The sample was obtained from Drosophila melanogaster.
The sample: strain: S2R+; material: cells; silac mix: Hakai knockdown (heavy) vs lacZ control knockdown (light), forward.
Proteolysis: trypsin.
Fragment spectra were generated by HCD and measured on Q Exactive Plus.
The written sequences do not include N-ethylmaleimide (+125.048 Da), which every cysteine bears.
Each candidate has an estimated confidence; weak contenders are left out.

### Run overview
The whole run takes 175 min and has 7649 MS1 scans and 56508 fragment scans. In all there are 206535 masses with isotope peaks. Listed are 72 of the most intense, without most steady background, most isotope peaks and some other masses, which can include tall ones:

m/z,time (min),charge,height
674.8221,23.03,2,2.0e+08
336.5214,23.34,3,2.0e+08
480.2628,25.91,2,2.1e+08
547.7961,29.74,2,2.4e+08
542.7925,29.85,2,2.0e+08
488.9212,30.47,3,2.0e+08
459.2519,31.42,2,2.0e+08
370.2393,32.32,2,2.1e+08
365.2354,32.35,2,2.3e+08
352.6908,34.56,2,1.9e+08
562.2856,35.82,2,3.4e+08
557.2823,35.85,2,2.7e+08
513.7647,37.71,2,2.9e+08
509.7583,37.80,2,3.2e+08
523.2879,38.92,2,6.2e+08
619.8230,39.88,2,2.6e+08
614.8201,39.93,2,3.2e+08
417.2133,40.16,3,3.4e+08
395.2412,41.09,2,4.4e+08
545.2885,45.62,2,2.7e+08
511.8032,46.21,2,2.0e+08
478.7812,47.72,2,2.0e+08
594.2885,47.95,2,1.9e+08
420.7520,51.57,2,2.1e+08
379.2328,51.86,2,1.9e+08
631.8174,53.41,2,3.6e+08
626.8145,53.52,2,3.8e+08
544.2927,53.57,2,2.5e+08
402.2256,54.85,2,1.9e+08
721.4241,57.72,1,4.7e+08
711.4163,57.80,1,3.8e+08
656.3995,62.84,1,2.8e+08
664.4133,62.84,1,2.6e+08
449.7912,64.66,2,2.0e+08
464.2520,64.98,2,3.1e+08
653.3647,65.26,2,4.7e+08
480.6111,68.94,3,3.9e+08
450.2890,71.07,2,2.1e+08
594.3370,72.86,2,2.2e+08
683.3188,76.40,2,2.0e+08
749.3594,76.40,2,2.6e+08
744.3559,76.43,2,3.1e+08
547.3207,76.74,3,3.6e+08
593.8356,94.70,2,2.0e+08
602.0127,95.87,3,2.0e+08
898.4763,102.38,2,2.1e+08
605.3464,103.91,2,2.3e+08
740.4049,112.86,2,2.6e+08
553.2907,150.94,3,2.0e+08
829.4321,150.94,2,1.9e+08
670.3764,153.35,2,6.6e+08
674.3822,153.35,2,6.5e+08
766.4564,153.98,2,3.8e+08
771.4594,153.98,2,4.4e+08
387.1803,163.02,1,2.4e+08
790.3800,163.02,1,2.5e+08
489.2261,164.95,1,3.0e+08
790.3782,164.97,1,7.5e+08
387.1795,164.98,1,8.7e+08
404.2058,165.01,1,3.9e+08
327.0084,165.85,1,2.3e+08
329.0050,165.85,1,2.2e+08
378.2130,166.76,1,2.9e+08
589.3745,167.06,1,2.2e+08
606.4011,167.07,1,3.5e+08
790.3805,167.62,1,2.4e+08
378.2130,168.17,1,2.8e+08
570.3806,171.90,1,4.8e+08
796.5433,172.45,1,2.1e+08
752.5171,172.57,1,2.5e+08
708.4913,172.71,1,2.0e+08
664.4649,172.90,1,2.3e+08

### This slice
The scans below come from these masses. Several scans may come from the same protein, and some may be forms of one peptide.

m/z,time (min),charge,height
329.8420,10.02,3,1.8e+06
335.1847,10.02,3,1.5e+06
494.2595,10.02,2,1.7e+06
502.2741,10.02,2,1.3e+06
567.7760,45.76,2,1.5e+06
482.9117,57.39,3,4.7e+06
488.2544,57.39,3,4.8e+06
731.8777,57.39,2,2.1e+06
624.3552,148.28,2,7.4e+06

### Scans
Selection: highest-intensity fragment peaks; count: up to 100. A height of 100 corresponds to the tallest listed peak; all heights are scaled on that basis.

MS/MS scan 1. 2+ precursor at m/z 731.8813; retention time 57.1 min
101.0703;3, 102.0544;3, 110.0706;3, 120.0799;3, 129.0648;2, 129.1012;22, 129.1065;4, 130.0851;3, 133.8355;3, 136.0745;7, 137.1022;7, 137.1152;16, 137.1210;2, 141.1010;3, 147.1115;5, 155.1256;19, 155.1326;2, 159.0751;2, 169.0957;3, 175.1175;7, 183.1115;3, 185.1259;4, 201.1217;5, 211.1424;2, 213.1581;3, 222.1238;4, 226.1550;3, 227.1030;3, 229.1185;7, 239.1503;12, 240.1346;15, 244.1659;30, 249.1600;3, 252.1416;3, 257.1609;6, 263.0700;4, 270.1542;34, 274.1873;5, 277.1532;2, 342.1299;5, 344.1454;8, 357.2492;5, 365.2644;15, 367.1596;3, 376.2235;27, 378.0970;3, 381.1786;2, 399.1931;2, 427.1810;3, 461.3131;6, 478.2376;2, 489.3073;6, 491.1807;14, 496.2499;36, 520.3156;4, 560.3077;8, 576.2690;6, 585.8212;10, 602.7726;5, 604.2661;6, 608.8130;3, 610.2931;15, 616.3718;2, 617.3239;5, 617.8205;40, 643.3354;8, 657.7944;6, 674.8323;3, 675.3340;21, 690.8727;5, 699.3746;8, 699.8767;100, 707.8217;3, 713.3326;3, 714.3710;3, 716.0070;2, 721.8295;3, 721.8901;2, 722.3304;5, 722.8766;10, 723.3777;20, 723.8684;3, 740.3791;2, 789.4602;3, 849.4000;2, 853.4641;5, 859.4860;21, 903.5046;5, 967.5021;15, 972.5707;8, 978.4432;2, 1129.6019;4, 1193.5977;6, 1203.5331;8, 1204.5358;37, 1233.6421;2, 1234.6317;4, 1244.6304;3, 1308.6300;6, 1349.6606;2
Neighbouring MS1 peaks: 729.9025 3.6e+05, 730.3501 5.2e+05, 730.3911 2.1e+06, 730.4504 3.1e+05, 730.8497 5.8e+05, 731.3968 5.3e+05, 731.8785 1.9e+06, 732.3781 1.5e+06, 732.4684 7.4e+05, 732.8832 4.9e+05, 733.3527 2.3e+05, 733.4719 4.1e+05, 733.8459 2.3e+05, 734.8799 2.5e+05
Likeliest peptide: IDDM(ox)IK(+8)LNPEDK(+8), probability 90%
Source protein: T-complex protein 1 subunit alpha (CCT1, P12613)
Ions assigned: y1 (155.1256) | y2 (270.1542) | y3 (399.1931) | y4 (496.2499) | y5 (610.2931) | y6 (723.3777) | y7 (859.4860) | y8 (972.5707) | y9²⁺ (560.3077) | y10 (1234.6317) | y10²⁺ (617.8205) | y11 (1349.6606) | y11²⁺ (675.3340) | b2 (229.1185) | b3 (344.1454) | b4 (491.1807) | b5 (604.2661) | b6 (740.3791) | b7 (853.4641) | b8 (967.5021) | b10 (1193.5977) | b11 (1308.6300) | y1-H2O (137.1152) | y2-H2O (252.1416) | y4-H2O (478.2376) | y10-CH4SO²⁺ (585.8212) | y10-H2O²⁺ (608.8130) | y11-CH4SO²⁺ (643.3354) | b4-CH4SO (427.1810) | b7-CH4SO (789.4602) | b8-CH4SO (903.5046) | b10-CH4SO (1129.6019) | b11-CH4SO (1244.6304) | a2 (201.1217) | a5 (576.2690) | precursor-CH4SO²⁺ (699.8767) | precursor-H2O²⁺ (722.8766) | int PED (342.1299) | int DDM(ox) (378.0970) | imm E (102.0544)

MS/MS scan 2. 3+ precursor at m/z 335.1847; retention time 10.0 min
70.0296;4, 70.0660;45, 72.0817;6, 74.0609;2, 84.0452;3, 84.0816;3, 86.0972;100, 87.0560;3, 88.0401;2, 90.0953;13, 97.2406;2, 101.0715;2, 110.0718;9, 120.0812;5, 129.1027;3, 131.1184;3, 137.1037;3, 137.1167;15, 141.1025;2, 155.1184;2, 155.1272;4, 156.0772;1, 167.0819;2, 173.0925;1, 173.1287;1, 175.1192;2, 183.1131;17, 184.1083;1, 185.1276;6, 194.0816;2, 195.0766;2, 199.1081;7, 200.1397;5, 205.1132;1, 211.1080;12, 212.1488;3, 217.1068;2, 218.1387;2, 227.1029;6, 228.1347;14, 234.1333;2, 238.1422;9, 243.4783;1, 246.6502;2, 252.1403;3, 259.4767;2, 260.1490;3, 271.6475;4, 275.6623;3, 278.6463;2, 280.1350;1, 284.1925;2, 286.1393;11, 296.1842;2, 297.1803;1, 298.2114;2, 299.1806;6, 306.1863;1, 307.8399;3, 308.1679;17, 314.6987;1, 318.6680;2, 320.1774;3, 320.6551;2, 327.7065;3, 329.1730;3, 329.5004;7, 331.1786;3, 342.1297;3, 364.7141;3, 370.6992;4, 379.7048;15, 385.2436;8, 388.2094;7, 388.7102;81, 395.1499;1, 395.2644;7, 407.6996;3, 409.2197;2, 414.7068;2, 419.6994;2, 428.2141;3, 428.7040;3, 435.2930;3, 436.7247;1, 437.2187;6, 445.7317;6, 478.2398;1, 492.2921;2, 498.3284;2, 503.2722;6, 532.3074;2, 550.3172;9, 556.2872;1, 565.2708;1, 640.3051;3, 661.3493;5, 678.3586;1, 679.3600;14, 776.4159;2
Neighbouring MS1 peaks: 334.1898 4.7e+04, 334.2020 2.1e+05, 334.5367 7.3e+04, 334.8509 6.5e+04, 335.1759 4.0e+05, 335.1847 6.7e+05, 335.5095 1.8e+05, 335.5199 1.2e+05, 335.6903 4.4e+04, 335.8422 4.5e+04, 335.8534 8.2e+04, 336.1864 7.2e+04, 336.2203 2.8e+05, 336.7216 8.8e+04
Likeliest peptide: LNPEDK(+8)SGK(+8), probability 99%
Source protein: T-complex protein 1 subunit alpha (CCT1, P12613)
Ions assigned: y1 (155.1272) | y2 (212.1488) | y3 (299.1806) | y4 (435.2930) | y5 (550.3172) | y5²⁺ (275.6623) | y6 (679.3600) | y7 (776.4159) | y7²⁺ (388.7102) | y7³⁺ (259.4767) | y8²⁺ (445.7317) | b2 (228.1347) | y1-H2O (137.1167) | y5-H2O (532.3074) | y6-H2O (661.3493) | y6-H2O²⁺ (331.1786) | y7-H2O²⁺ (379.7048) | y8-H2O²⁺ (436.7247) | y8-NH3²⁺ (437.2187) | b2-NH3 (211.1080) | a2 (200.1397) | int PE-CO (199.1081) | int PE (227.1029) | int PED (342.1297) | int PEDK(+8) (478.2398) | int PEDK(+8)S (565.2708) | imm P (70.0660) | imm E-H2O (84.0452) | imm L/I (86.0972) | imm N (87.0560) | imm D (88.0401)

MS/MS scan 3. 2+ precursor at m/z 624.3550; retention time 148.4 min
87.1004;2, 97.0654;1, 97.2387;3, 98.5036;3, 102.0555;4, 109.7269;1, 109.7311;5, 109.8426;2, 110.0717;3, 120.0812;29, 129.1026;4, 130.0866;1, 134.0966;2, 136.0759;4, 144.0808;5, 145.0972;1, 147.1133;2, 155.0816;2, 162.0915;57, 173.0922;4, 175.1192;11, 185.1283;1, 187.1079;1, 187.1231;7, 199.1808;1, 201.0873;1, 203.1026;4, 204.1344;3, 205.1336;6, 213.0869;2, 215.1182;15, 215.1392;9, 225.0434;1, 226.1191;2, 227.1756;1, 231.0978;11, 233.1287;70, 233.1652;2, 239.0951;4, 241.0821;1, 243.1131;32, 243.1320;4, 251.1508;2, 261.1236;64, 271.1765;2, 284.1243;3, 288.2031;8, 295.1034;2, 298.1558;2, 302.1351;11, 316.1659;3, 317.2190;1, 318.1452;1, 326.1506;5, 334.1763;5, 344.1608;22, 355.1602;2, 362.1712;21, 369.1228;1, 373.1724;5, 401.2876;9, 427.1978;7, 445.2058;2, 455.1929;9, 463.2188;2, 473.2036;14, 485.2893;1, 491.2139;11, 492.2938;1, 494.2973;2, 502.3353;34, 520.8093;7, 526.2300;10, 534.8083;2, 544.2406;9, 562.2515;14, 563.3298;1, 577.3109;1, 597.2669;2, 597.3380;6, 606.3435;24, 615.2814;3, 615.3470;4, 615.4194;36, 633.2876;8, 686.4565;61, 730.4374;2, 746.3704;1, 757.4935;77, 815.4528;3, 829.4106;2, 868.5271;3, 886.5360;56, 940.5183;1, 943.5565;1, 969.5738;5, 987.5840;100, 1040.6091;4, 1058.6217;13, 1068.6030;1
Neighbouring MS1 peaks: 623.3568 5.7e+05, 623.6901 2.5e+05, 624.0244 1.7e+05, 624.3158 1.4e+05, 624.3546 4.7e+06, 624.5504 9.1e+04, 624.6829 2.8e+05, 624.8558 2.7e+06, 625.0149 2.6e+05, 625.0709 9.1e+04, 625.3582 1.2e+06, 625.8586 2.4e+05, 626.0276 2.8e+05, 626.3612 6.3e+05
Likeliest peptide: (ac)-FATEAAITILR, probability 75%
Source protein: T-complex protein 1 subunit alpha (CCT1, P12613), if the peptide is right
Ions assigned: y1 (175.1192) | y2 (288.2031) | y3 (401.2876) | y4 (502.3353) | y5 (615.4194) | y6 (686.4565) | y7 (757.4935) | y8 (886.5360) | y9 (987.5840) | y9²⁺ (494.2973) | y10 (1058.6217) | b2 (261.1236) | b3 (362.1712) | b4 (491.2139) | b5 (562.2515) | b6 (633.2876) | b7 (746.3704) | y2-NH3 (271.1765) | y8-H2O (868.5271) | y9-H2O (969.5738) | y9-H2O²⁺ (485.2893) | y10-H2O (1040.6091) | y10-H2O²⁺ (520.8093) | b2-H2O (243.1131) | b3-H2O (344.1608) | b4-H2O (473.2036) | b5-H2O (544.2406) | b6-H2O (615.2814) | b8-H2O (829.4106) | a1 (162.0915) | a2 (233.1287) | a3 (334.1763) | a4 (463.2188) | precursor-H2O²⁺ (615.3470) | int AT-CO (145.0972) | int AT-H2O (155.0816) | int AT (173.0922) | int AI (185.1283) | int IL-CO (199.1808) | int EA (201.0873) | int TE-CO (203.1026) | int TE-H2O (213.0869) | int IT (215.1392) | int IL (227.1756) | int TE (231.0978) | int ATE-H2O (284.1243) | int ATE (302.1351) | int ATEA (373.1724) | imm E (102.0555) | imm F (120.0812)

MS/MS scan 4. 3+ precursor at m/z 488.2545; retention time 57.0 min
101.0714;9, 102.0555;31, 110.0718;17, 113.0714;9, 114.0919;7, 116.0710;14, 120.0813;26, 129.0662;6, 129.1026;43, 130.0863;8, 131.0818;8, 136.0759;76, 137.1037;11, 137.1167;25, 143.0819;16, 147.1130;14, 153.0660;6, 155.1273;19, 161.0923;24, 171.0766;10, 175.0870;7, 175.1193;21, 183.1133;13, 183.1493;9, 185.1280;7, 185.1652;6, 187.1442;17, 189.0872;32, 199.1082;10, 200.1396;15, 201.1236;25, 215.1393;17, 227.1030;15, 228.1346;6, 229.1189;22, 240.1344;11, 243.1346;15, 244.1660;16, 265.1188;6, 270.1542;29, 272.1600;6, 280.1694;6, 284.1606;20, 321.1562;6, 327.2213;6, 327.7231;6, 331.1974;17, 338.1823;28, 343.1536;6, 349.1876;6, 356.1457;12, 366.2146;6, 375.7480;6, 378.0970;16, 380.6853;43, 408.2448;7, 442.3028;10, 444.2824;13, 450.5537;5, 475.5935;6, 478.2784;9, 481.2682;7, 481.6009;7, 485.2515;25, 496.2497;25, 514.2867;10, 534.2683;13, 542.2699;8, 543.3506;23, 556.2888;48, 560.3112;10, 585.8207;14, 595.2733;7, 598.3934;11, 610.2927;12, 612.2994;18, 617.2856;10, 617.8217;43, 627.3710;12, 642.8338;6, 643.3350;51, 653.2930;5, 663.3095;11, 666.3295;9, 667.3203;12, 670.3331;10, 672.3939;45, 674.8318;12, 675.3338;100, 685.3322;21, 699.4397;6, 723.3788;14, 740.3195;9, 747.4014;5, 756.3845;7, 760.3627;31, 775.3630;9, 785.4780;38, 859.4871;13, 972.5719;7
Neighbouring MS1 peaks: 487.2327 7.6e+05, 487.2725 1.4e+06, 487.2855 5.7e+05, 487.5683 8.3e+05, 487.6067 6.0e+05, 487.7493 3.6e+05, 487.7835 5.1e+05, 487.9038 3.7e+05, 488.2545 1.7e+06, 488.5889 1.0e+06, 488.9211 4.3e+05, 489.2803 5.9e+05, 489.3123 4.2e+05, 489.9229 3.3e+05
Same neutral mass as scan 1, in a different charge state and at about the same time. The peaks in common include scan 1's y4, y5, y6, y7, y8, y9²⁺, y10²⁺ and y11²⁺.
Likeliest peptide: IDDM(ox)IK(+8)LNPEDK(+8), probability 99%
Source protein: T-complex protein 1 subunit alpha (CCT1, P12613)
Ions assigned: y1 (155.1273) | y2 (270.1542) | y4 (496.2497) | y5 (610.2927) | y6 (723.3788) | y7 (859.4871) | y8 (972.5719) | y9²⁺ (560.3112) | y10²⁺ (617.8217) | y11²⁺ (675.3338) | b2 (229.1189) | y1-H2O (137.1167) | y8-NH3²⁺ (478.2784) | y10-CH4SO²⁺ (585.8207) | y11-CH4SO²⁺ (643.3350) | y11-H2O²⁺ (666.3295) | a2 (201.1236) | int DDM(ox) (378.0970) | imm E (102.0555)

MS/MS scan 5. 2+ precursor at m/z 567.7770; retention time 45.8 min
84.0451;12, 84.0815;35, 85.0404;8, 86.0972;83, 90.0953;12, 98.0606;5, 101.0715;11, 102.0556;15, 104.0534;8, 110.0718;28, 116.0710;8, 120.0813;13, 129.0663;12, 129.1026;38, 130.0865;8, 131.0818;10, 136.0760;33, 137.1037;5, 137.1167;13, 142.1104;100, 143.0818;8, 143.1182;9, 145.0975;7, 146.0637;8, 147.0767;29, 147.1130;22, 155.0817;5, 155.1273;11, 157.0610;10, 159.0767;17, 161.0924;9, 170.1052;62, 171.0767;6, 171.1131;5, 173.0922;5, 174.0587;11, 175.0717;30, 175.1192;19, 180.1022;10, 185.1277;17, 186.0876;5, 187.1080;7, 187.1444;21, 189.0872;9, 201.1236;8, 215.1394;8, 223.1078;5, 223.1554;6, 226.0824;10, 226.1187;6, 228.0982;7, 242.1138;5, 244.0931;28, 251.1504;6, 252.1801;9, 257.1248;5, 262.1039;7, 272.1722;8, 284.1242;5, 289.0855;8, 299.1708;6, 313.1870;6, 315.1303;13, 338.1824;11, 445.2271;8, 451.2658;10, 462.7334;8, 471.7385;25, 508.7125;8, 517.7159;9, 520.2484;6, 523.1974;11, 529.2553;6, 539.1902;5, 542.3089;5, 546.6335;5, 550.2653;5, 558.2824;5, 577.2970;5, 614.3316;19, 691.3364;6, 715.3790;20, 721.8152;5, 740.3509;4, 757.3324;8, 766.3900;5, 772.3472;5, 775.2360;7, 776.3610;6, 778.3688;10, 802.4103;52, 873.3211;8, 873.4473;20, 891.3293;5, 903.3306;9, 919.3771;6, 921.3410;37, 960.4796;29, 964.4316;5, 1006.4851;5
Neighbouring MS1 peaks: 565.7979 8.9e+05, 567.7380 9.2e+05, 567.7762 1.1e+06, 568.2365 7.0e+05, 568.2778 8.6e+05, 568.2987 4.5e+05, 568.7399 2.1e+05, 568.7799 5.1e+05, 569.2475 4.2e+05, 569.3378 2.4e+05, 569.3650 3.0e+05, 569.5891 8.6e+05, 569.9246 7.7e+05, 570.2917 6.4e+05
Likeliest peptide: SSSASTYLYR, probability 99%
Source protein: carboxylesterase (alpha-Est3, Q24196)
Ions assigned: y1 (175.1192) | y2 (338.1824) | y3 (451.2658) | y4 (614.3316) | y5 (715.3790) | y6 (802.4103) | y7 (873.4473) | y8 (960.4796) | b2 (175.0717) | b3 (262.1039) | y8-H2O²⁺ (471.7385) | b2-H2O (157.0610) | b3-H2O (244.0931) | b4-H2O (315.1303) | a2 (147.0767) | imm L/I (86.0972) | imm Y (136.0760)

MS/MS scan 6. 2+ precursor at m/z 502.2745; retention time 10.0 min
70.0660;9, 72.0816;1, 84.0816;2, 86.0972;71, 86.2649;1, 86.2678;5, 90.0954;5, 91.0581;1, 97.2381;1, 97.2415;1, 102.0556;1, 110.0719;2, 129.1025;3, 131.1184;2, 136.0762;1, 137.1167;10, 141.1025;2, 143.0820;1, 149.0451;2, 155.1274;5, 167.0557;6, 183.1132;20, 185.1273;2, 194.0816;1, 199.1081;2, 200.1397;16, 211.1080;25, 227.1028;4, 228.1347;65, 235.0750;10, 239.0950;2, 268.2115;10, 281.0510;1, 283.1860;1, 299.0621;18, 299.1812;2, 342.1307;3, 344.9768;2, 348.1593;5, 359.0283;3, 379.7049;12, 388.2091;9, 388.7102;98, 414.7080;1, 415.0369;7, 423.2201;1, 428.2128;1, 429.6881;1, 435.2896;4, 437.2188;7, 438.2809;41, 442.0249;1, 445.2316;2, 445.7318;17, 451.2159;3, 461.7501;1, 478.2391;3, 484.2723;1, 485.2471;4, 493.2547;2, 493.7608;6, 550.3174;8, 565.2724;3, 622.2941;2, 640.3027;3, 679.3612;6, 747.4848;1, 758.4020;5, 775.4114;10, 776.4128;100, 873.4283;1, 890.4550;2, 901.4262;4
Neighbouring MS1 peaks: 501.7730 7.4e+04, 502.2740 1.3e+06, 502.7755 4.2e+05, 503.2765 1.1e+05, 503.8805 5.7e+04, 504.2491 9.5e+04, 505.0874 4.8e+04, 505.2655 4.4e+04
Same neutral mass as scan 2, in a different charge state and at about the same time. Recurring here: that scan's y1, y3, y4, y5, y6, y7, y7²⁺ and y8²⁺.
Likeliest peptide: LNPEDK(+8)SGK(+8), probability 99%
Source protein: T-complex protein 1 subunit alpha (CCT1, P12613)
Ions assigned: y1 (155.1274) | y3 (299.1812) | y4 (435.2896) | y5 (550.3174) | y6 (679.3612) | y7 (776.4128) | y7²⁺ (388.7102) | y8 (890.4550) | y8²⁺ (445.7318) | b2 (228.1347) | y1-H2O (137.1167) | y7-H2O (758.4020) | y7-H2O²⁺ (379.7049) | y8-NH3 (873.4283) | y8-NH3²⁺ (437.2188) | b2-NH3 (211.1080) | a2 (200.1397) | precursor-NH3²⁺ (493.7608) | int PE-CO (199.1081) | int PE (227.1028) | int PED (342.1307) | int PEDK(+8) (478.2391) | int PEDK(+8)S (565.2724) | int PEDK(+8)SG (622.2941) | imm P (70.0660) | imm L/I (86.0972) | imm E (102.0556)

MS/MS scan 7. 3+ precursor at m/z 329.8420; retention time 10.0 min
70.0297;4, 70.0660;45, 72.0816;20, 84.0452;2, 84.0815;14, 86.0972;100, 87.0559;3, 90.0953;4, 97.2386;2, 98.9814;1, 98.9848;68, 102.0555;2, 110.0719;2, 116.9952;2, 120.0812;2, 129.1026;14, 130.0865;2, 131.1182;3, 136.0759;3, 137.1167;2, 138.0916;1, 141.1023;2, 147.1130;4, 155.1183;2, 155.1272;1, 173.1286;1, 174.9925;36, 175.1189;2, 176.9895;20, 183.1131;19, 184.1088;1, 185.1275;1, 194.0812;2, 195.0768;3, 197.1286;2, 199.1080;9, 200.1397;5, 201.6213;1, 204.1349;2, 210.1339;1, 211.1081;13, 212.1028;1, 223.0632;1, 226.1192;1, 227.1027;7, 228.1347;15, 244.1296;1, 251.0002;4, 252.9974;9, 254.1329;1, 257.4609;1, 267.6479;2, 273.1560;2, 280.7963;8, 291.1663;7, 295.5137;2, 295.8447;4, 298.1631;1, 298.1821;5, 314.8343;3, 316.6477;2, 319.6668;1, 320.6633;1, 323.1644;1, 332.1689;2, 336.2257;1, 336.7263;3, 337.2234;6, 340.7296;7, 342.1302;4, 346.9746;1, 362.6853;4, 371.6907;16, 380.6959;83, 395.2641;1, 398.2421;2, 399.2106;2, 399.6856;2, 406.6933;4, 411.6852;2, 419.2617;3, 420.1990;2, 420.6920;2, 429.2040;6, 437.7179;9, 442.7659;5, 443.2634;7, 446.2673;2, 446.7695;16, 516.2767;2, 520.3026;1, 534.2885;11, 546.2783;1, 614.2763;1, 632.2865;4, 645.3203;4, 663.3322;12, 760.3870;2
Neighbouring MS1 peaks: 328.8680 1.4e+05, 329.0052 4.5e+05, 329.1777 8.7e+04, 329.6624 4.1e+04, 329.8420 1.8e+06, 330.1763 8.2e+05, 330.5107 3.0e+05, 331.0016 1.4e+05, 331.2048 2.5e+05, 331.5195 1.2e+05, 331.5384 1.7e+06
Compared with scan 2, the neutral mass is about 16.03 Da lighter. The peaks in common include that scan's b2. Shifted by that mass, divided by the ion's charge: scan 2's y4 to 419.2617, y5 to 534.2885, y5²⁺ to 267.6479, y6 to 663.3322, y7 to 760.3870.
Likeliest peptide: LNPEDKSGK, probability 99%
Source protein: T-complex protein 1 subunit alpha (CCT1, P12613)
Ions assigned: y1 (147.1130) | y2 (204.1349) | y3 (291.1663) | y4 (419.2617) | y4²⁺ (210.1339) | y5 (534.2885) | y5²⁺ (267.6479) | y6 (663.3322) | y6²⁺ (332.1689) | y7 (760.3870) | y7²⁺ (380.6959) | y7³⁺ (254.1329) | y8²⁺ (437.7179) | b2 (228.1347) | y1-H2O (129.1026) | y1-NH3 (130.0865) | y3-H2O (273.1560) | y4-NH3²⁺ (201.6213) | y5-H2O (516.2767) | y6-H2O (645.3203) | y6-H2O²⁺ (323.1644) | y7-H2O²⁺ (371.6907) | y8-NH3²⁺ (429.2040) | b2-NH3 (211.1081) | a2 (200.1397) | int NP-CO (184.1088) | int PE-CO (199.1080) | int NP (212.1028) | int PE (227.1027) | int DK (244.1296) | int PED (342.1302) | int PEDKSG (614.2763) | imm P (70.0660) | imm E-H2O (84.0452) | imm K-NH3 (84.0815) | imm L/I (86.0972) | imm N (87.0559) | imm E (102.0555)

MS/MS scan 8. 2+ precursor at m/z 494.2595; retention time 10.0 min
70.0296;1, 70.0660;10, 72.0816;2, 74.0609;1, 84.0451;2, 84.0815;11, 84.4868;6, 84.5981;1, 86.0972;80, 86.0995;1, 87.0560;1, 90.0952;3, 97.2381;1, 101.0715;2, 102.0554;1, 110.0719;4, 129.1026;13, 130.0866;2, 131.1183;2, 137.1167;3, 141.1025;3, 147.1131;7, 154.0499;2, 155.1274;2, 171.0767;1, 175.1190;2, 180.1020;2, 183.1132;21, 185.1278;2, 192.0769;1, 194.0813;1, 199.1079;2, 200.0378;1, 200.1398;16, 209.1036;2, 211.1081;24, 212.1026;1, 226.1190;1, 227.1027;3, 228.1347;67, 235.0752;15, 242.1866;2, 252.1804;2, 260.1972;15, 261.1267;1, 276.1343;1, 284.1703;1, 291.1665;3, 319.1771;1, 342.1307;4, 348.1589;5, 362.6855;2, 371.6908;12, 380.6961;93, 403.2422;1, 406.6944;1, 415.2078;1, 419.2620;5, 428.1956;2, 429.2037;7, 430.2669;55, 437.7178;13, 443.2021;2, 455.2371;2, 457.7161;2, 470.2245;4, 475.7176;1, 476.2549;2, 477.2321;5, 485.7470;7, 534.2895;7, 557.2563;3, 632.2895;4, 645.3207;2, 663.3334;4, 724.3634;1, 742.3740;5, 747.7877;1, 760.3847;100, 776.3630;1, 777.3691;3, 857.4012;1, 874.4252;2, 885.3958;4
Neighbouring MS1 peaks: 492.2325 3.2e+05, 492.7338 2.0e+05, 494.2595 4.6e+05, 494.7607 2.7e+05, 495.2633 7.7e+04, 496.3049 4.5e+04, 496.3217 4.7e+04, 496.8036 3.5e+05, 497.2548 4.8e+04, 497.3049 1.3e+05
Same neutral mass as scan 7, in a different charge state and at about the same time. The peaks in common include scan 7's y1, y3, y4, y5, y6, y7, y7²⁺ and y8²⁺.
Likeliest peptide: LNPEDKSGK, probability 99%
Source protein: T-complex protein 1 subunit alpha (CCT1, P12613)
Ions assigned: y1 (147.1131) | y3 (291.1665) | y4 (419.2620) | y5 (534.2895) | y6 (663.3334) | y7 (760.3847) | y7²⁺ (380.6961) | y8 (874.4252) | y8²⁺ (437.7178) | b2 (228.1347) | y1-H2O (129.1026) | y1-NH3 (130.0866) | y6-H2O (645.3207) | y7-H2O (742.3740) | y7-H2O²⁺ (371.6908) | y8-NH3 (857.4012) | y8-NH3²⁺ (429.2037) | b2-NH3 (211.1081) | a2 (200.1398) | precursor-NH3²⁺ (485.7470) | int PE-CO (199.1079) | int NP (212.1026) | int PE (227.1027) | int PED (342.1307) | int PEDK (470.2245) | int PEDKS (557.2563) | imm P (70.0660) | imm E-H2O (84.0451) | imm K-NH3 (84.0815) | imm L/I (86.0972) | imm N (87.0560) | imm E (102.0554)

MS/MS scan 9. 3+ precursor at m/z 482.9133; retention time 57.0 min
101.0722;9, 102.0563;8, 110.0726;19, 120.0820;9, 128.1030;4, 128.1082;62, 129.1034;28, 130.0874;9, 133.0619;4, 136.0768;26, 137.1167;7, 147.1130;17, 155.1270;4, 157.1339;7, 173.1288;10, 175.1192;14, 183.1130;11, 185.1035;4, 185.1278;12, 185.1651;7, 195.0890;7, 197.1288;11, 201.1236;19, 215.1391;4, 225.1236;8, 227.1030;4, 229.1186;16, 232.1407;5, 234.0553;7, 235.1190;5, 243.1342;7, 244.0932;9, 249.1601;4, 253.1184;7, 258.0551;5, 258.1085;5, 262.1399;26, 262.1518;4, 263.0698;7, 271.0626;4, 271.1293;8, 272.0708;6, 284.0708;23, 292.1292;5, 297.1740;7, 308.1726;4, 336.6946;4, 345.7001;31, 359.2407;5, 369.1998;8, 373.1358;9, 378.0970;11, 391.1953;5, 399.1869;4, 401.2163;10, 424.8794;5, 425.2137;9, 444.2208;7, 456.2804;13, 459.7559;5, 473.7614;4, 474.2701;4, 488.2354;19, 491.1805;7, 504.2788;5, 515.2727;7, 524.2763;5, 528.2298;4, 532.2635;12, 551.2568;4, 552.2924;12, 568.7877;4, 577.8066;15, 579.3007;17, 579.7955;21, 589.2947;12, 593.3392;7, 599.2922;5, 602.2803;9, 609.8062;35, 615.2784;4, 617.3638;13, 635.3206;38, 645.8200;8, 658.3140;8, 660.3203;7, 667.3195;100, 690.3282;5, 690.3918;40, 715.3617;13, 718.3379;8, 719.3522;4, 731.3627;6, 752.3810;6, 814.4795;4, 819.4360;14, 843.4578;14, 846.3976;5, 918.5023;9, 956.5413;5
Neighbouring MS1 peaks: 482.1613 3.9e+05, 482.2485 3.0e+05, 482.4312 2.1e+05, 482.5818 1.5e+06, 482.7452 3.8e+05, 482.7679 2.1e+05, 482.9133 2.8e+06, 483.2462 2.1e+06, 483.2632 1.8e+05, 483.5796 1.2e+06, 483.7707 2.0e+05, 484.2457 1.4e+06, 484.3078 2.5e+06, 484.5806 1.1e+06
Against scan 4, the neutral mass is about 16.02 Da lighter. Recurring here: scan 4's b2. Shifted by that mass, divided by the ion's charge: that scan's y7 to 843.4578, y8 to 956.5413, y9²⁺ to 552.2924, y10²⁺ to 609.8062, y11²⁺ to 667.3195.
Likeliest peptide: IDDM(ox)IKLNPEDK, probability 99%
Source protein: T-complex protein 1 subunit alpha (CCT1, P12613)
Ions assigned: y1 (147.1130) | y2 (262.1399) | y4 (488.2354) | y5 (602.2803) | y6 (715.3617) | y7 (843.4578) | y8 (956.5413) | y9²⁺ (552.2924) | y10²⁺ (609.8062) | y11²⁺ (667.3195) | b2 (229.1186) | b4 (491.1805) | y1-H2O (129.1034) | y1-NH3 (130.0874) | y10-CH4SO²⁺ (577.8066) | y11-CH4SO²⁺ (635.3206) | y11-H2O²⁺ (658.3140) | a2 (201.1236) | int DDM(ox) (378.0970) | imm E (102.0563)

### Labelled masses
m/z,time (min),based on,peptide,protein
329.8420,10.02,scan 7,LNPEDKSGK,CCT1
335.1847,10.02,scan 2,LNPEDK(+8)SGK(+8),CCT1
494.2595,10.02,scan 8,LNPEDKSGK,CCT1
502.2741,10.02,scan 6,LNPEDK(+8)SGK(+8),CCT1
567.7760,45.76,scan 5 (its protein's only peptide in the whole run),SSSASTYLYR,alpha-Est3 (rests on one peptide)
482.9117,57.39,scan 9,IDDM(ox)IKLNPEDK,CCT1
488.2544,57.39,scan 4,IDDM(ox)IK(+8)LNPEDK(+8),CCT1
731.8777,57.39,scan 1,IDDM(ox)IK(+8)LNPEDK(+8),CCT1
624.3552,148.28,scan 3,(ac)-FATEAAITILR (uncertain),"CCT1, if the peptide is right"

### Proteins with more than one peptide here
- Scans 1, 2, 4, 6, 7, 8 and 9: 2 peptides of T-complex protein 1 subunit alpha (CCT1, P12613). These scans cover residues 530-544 of its 557 residues. Scan 3 may belong here too.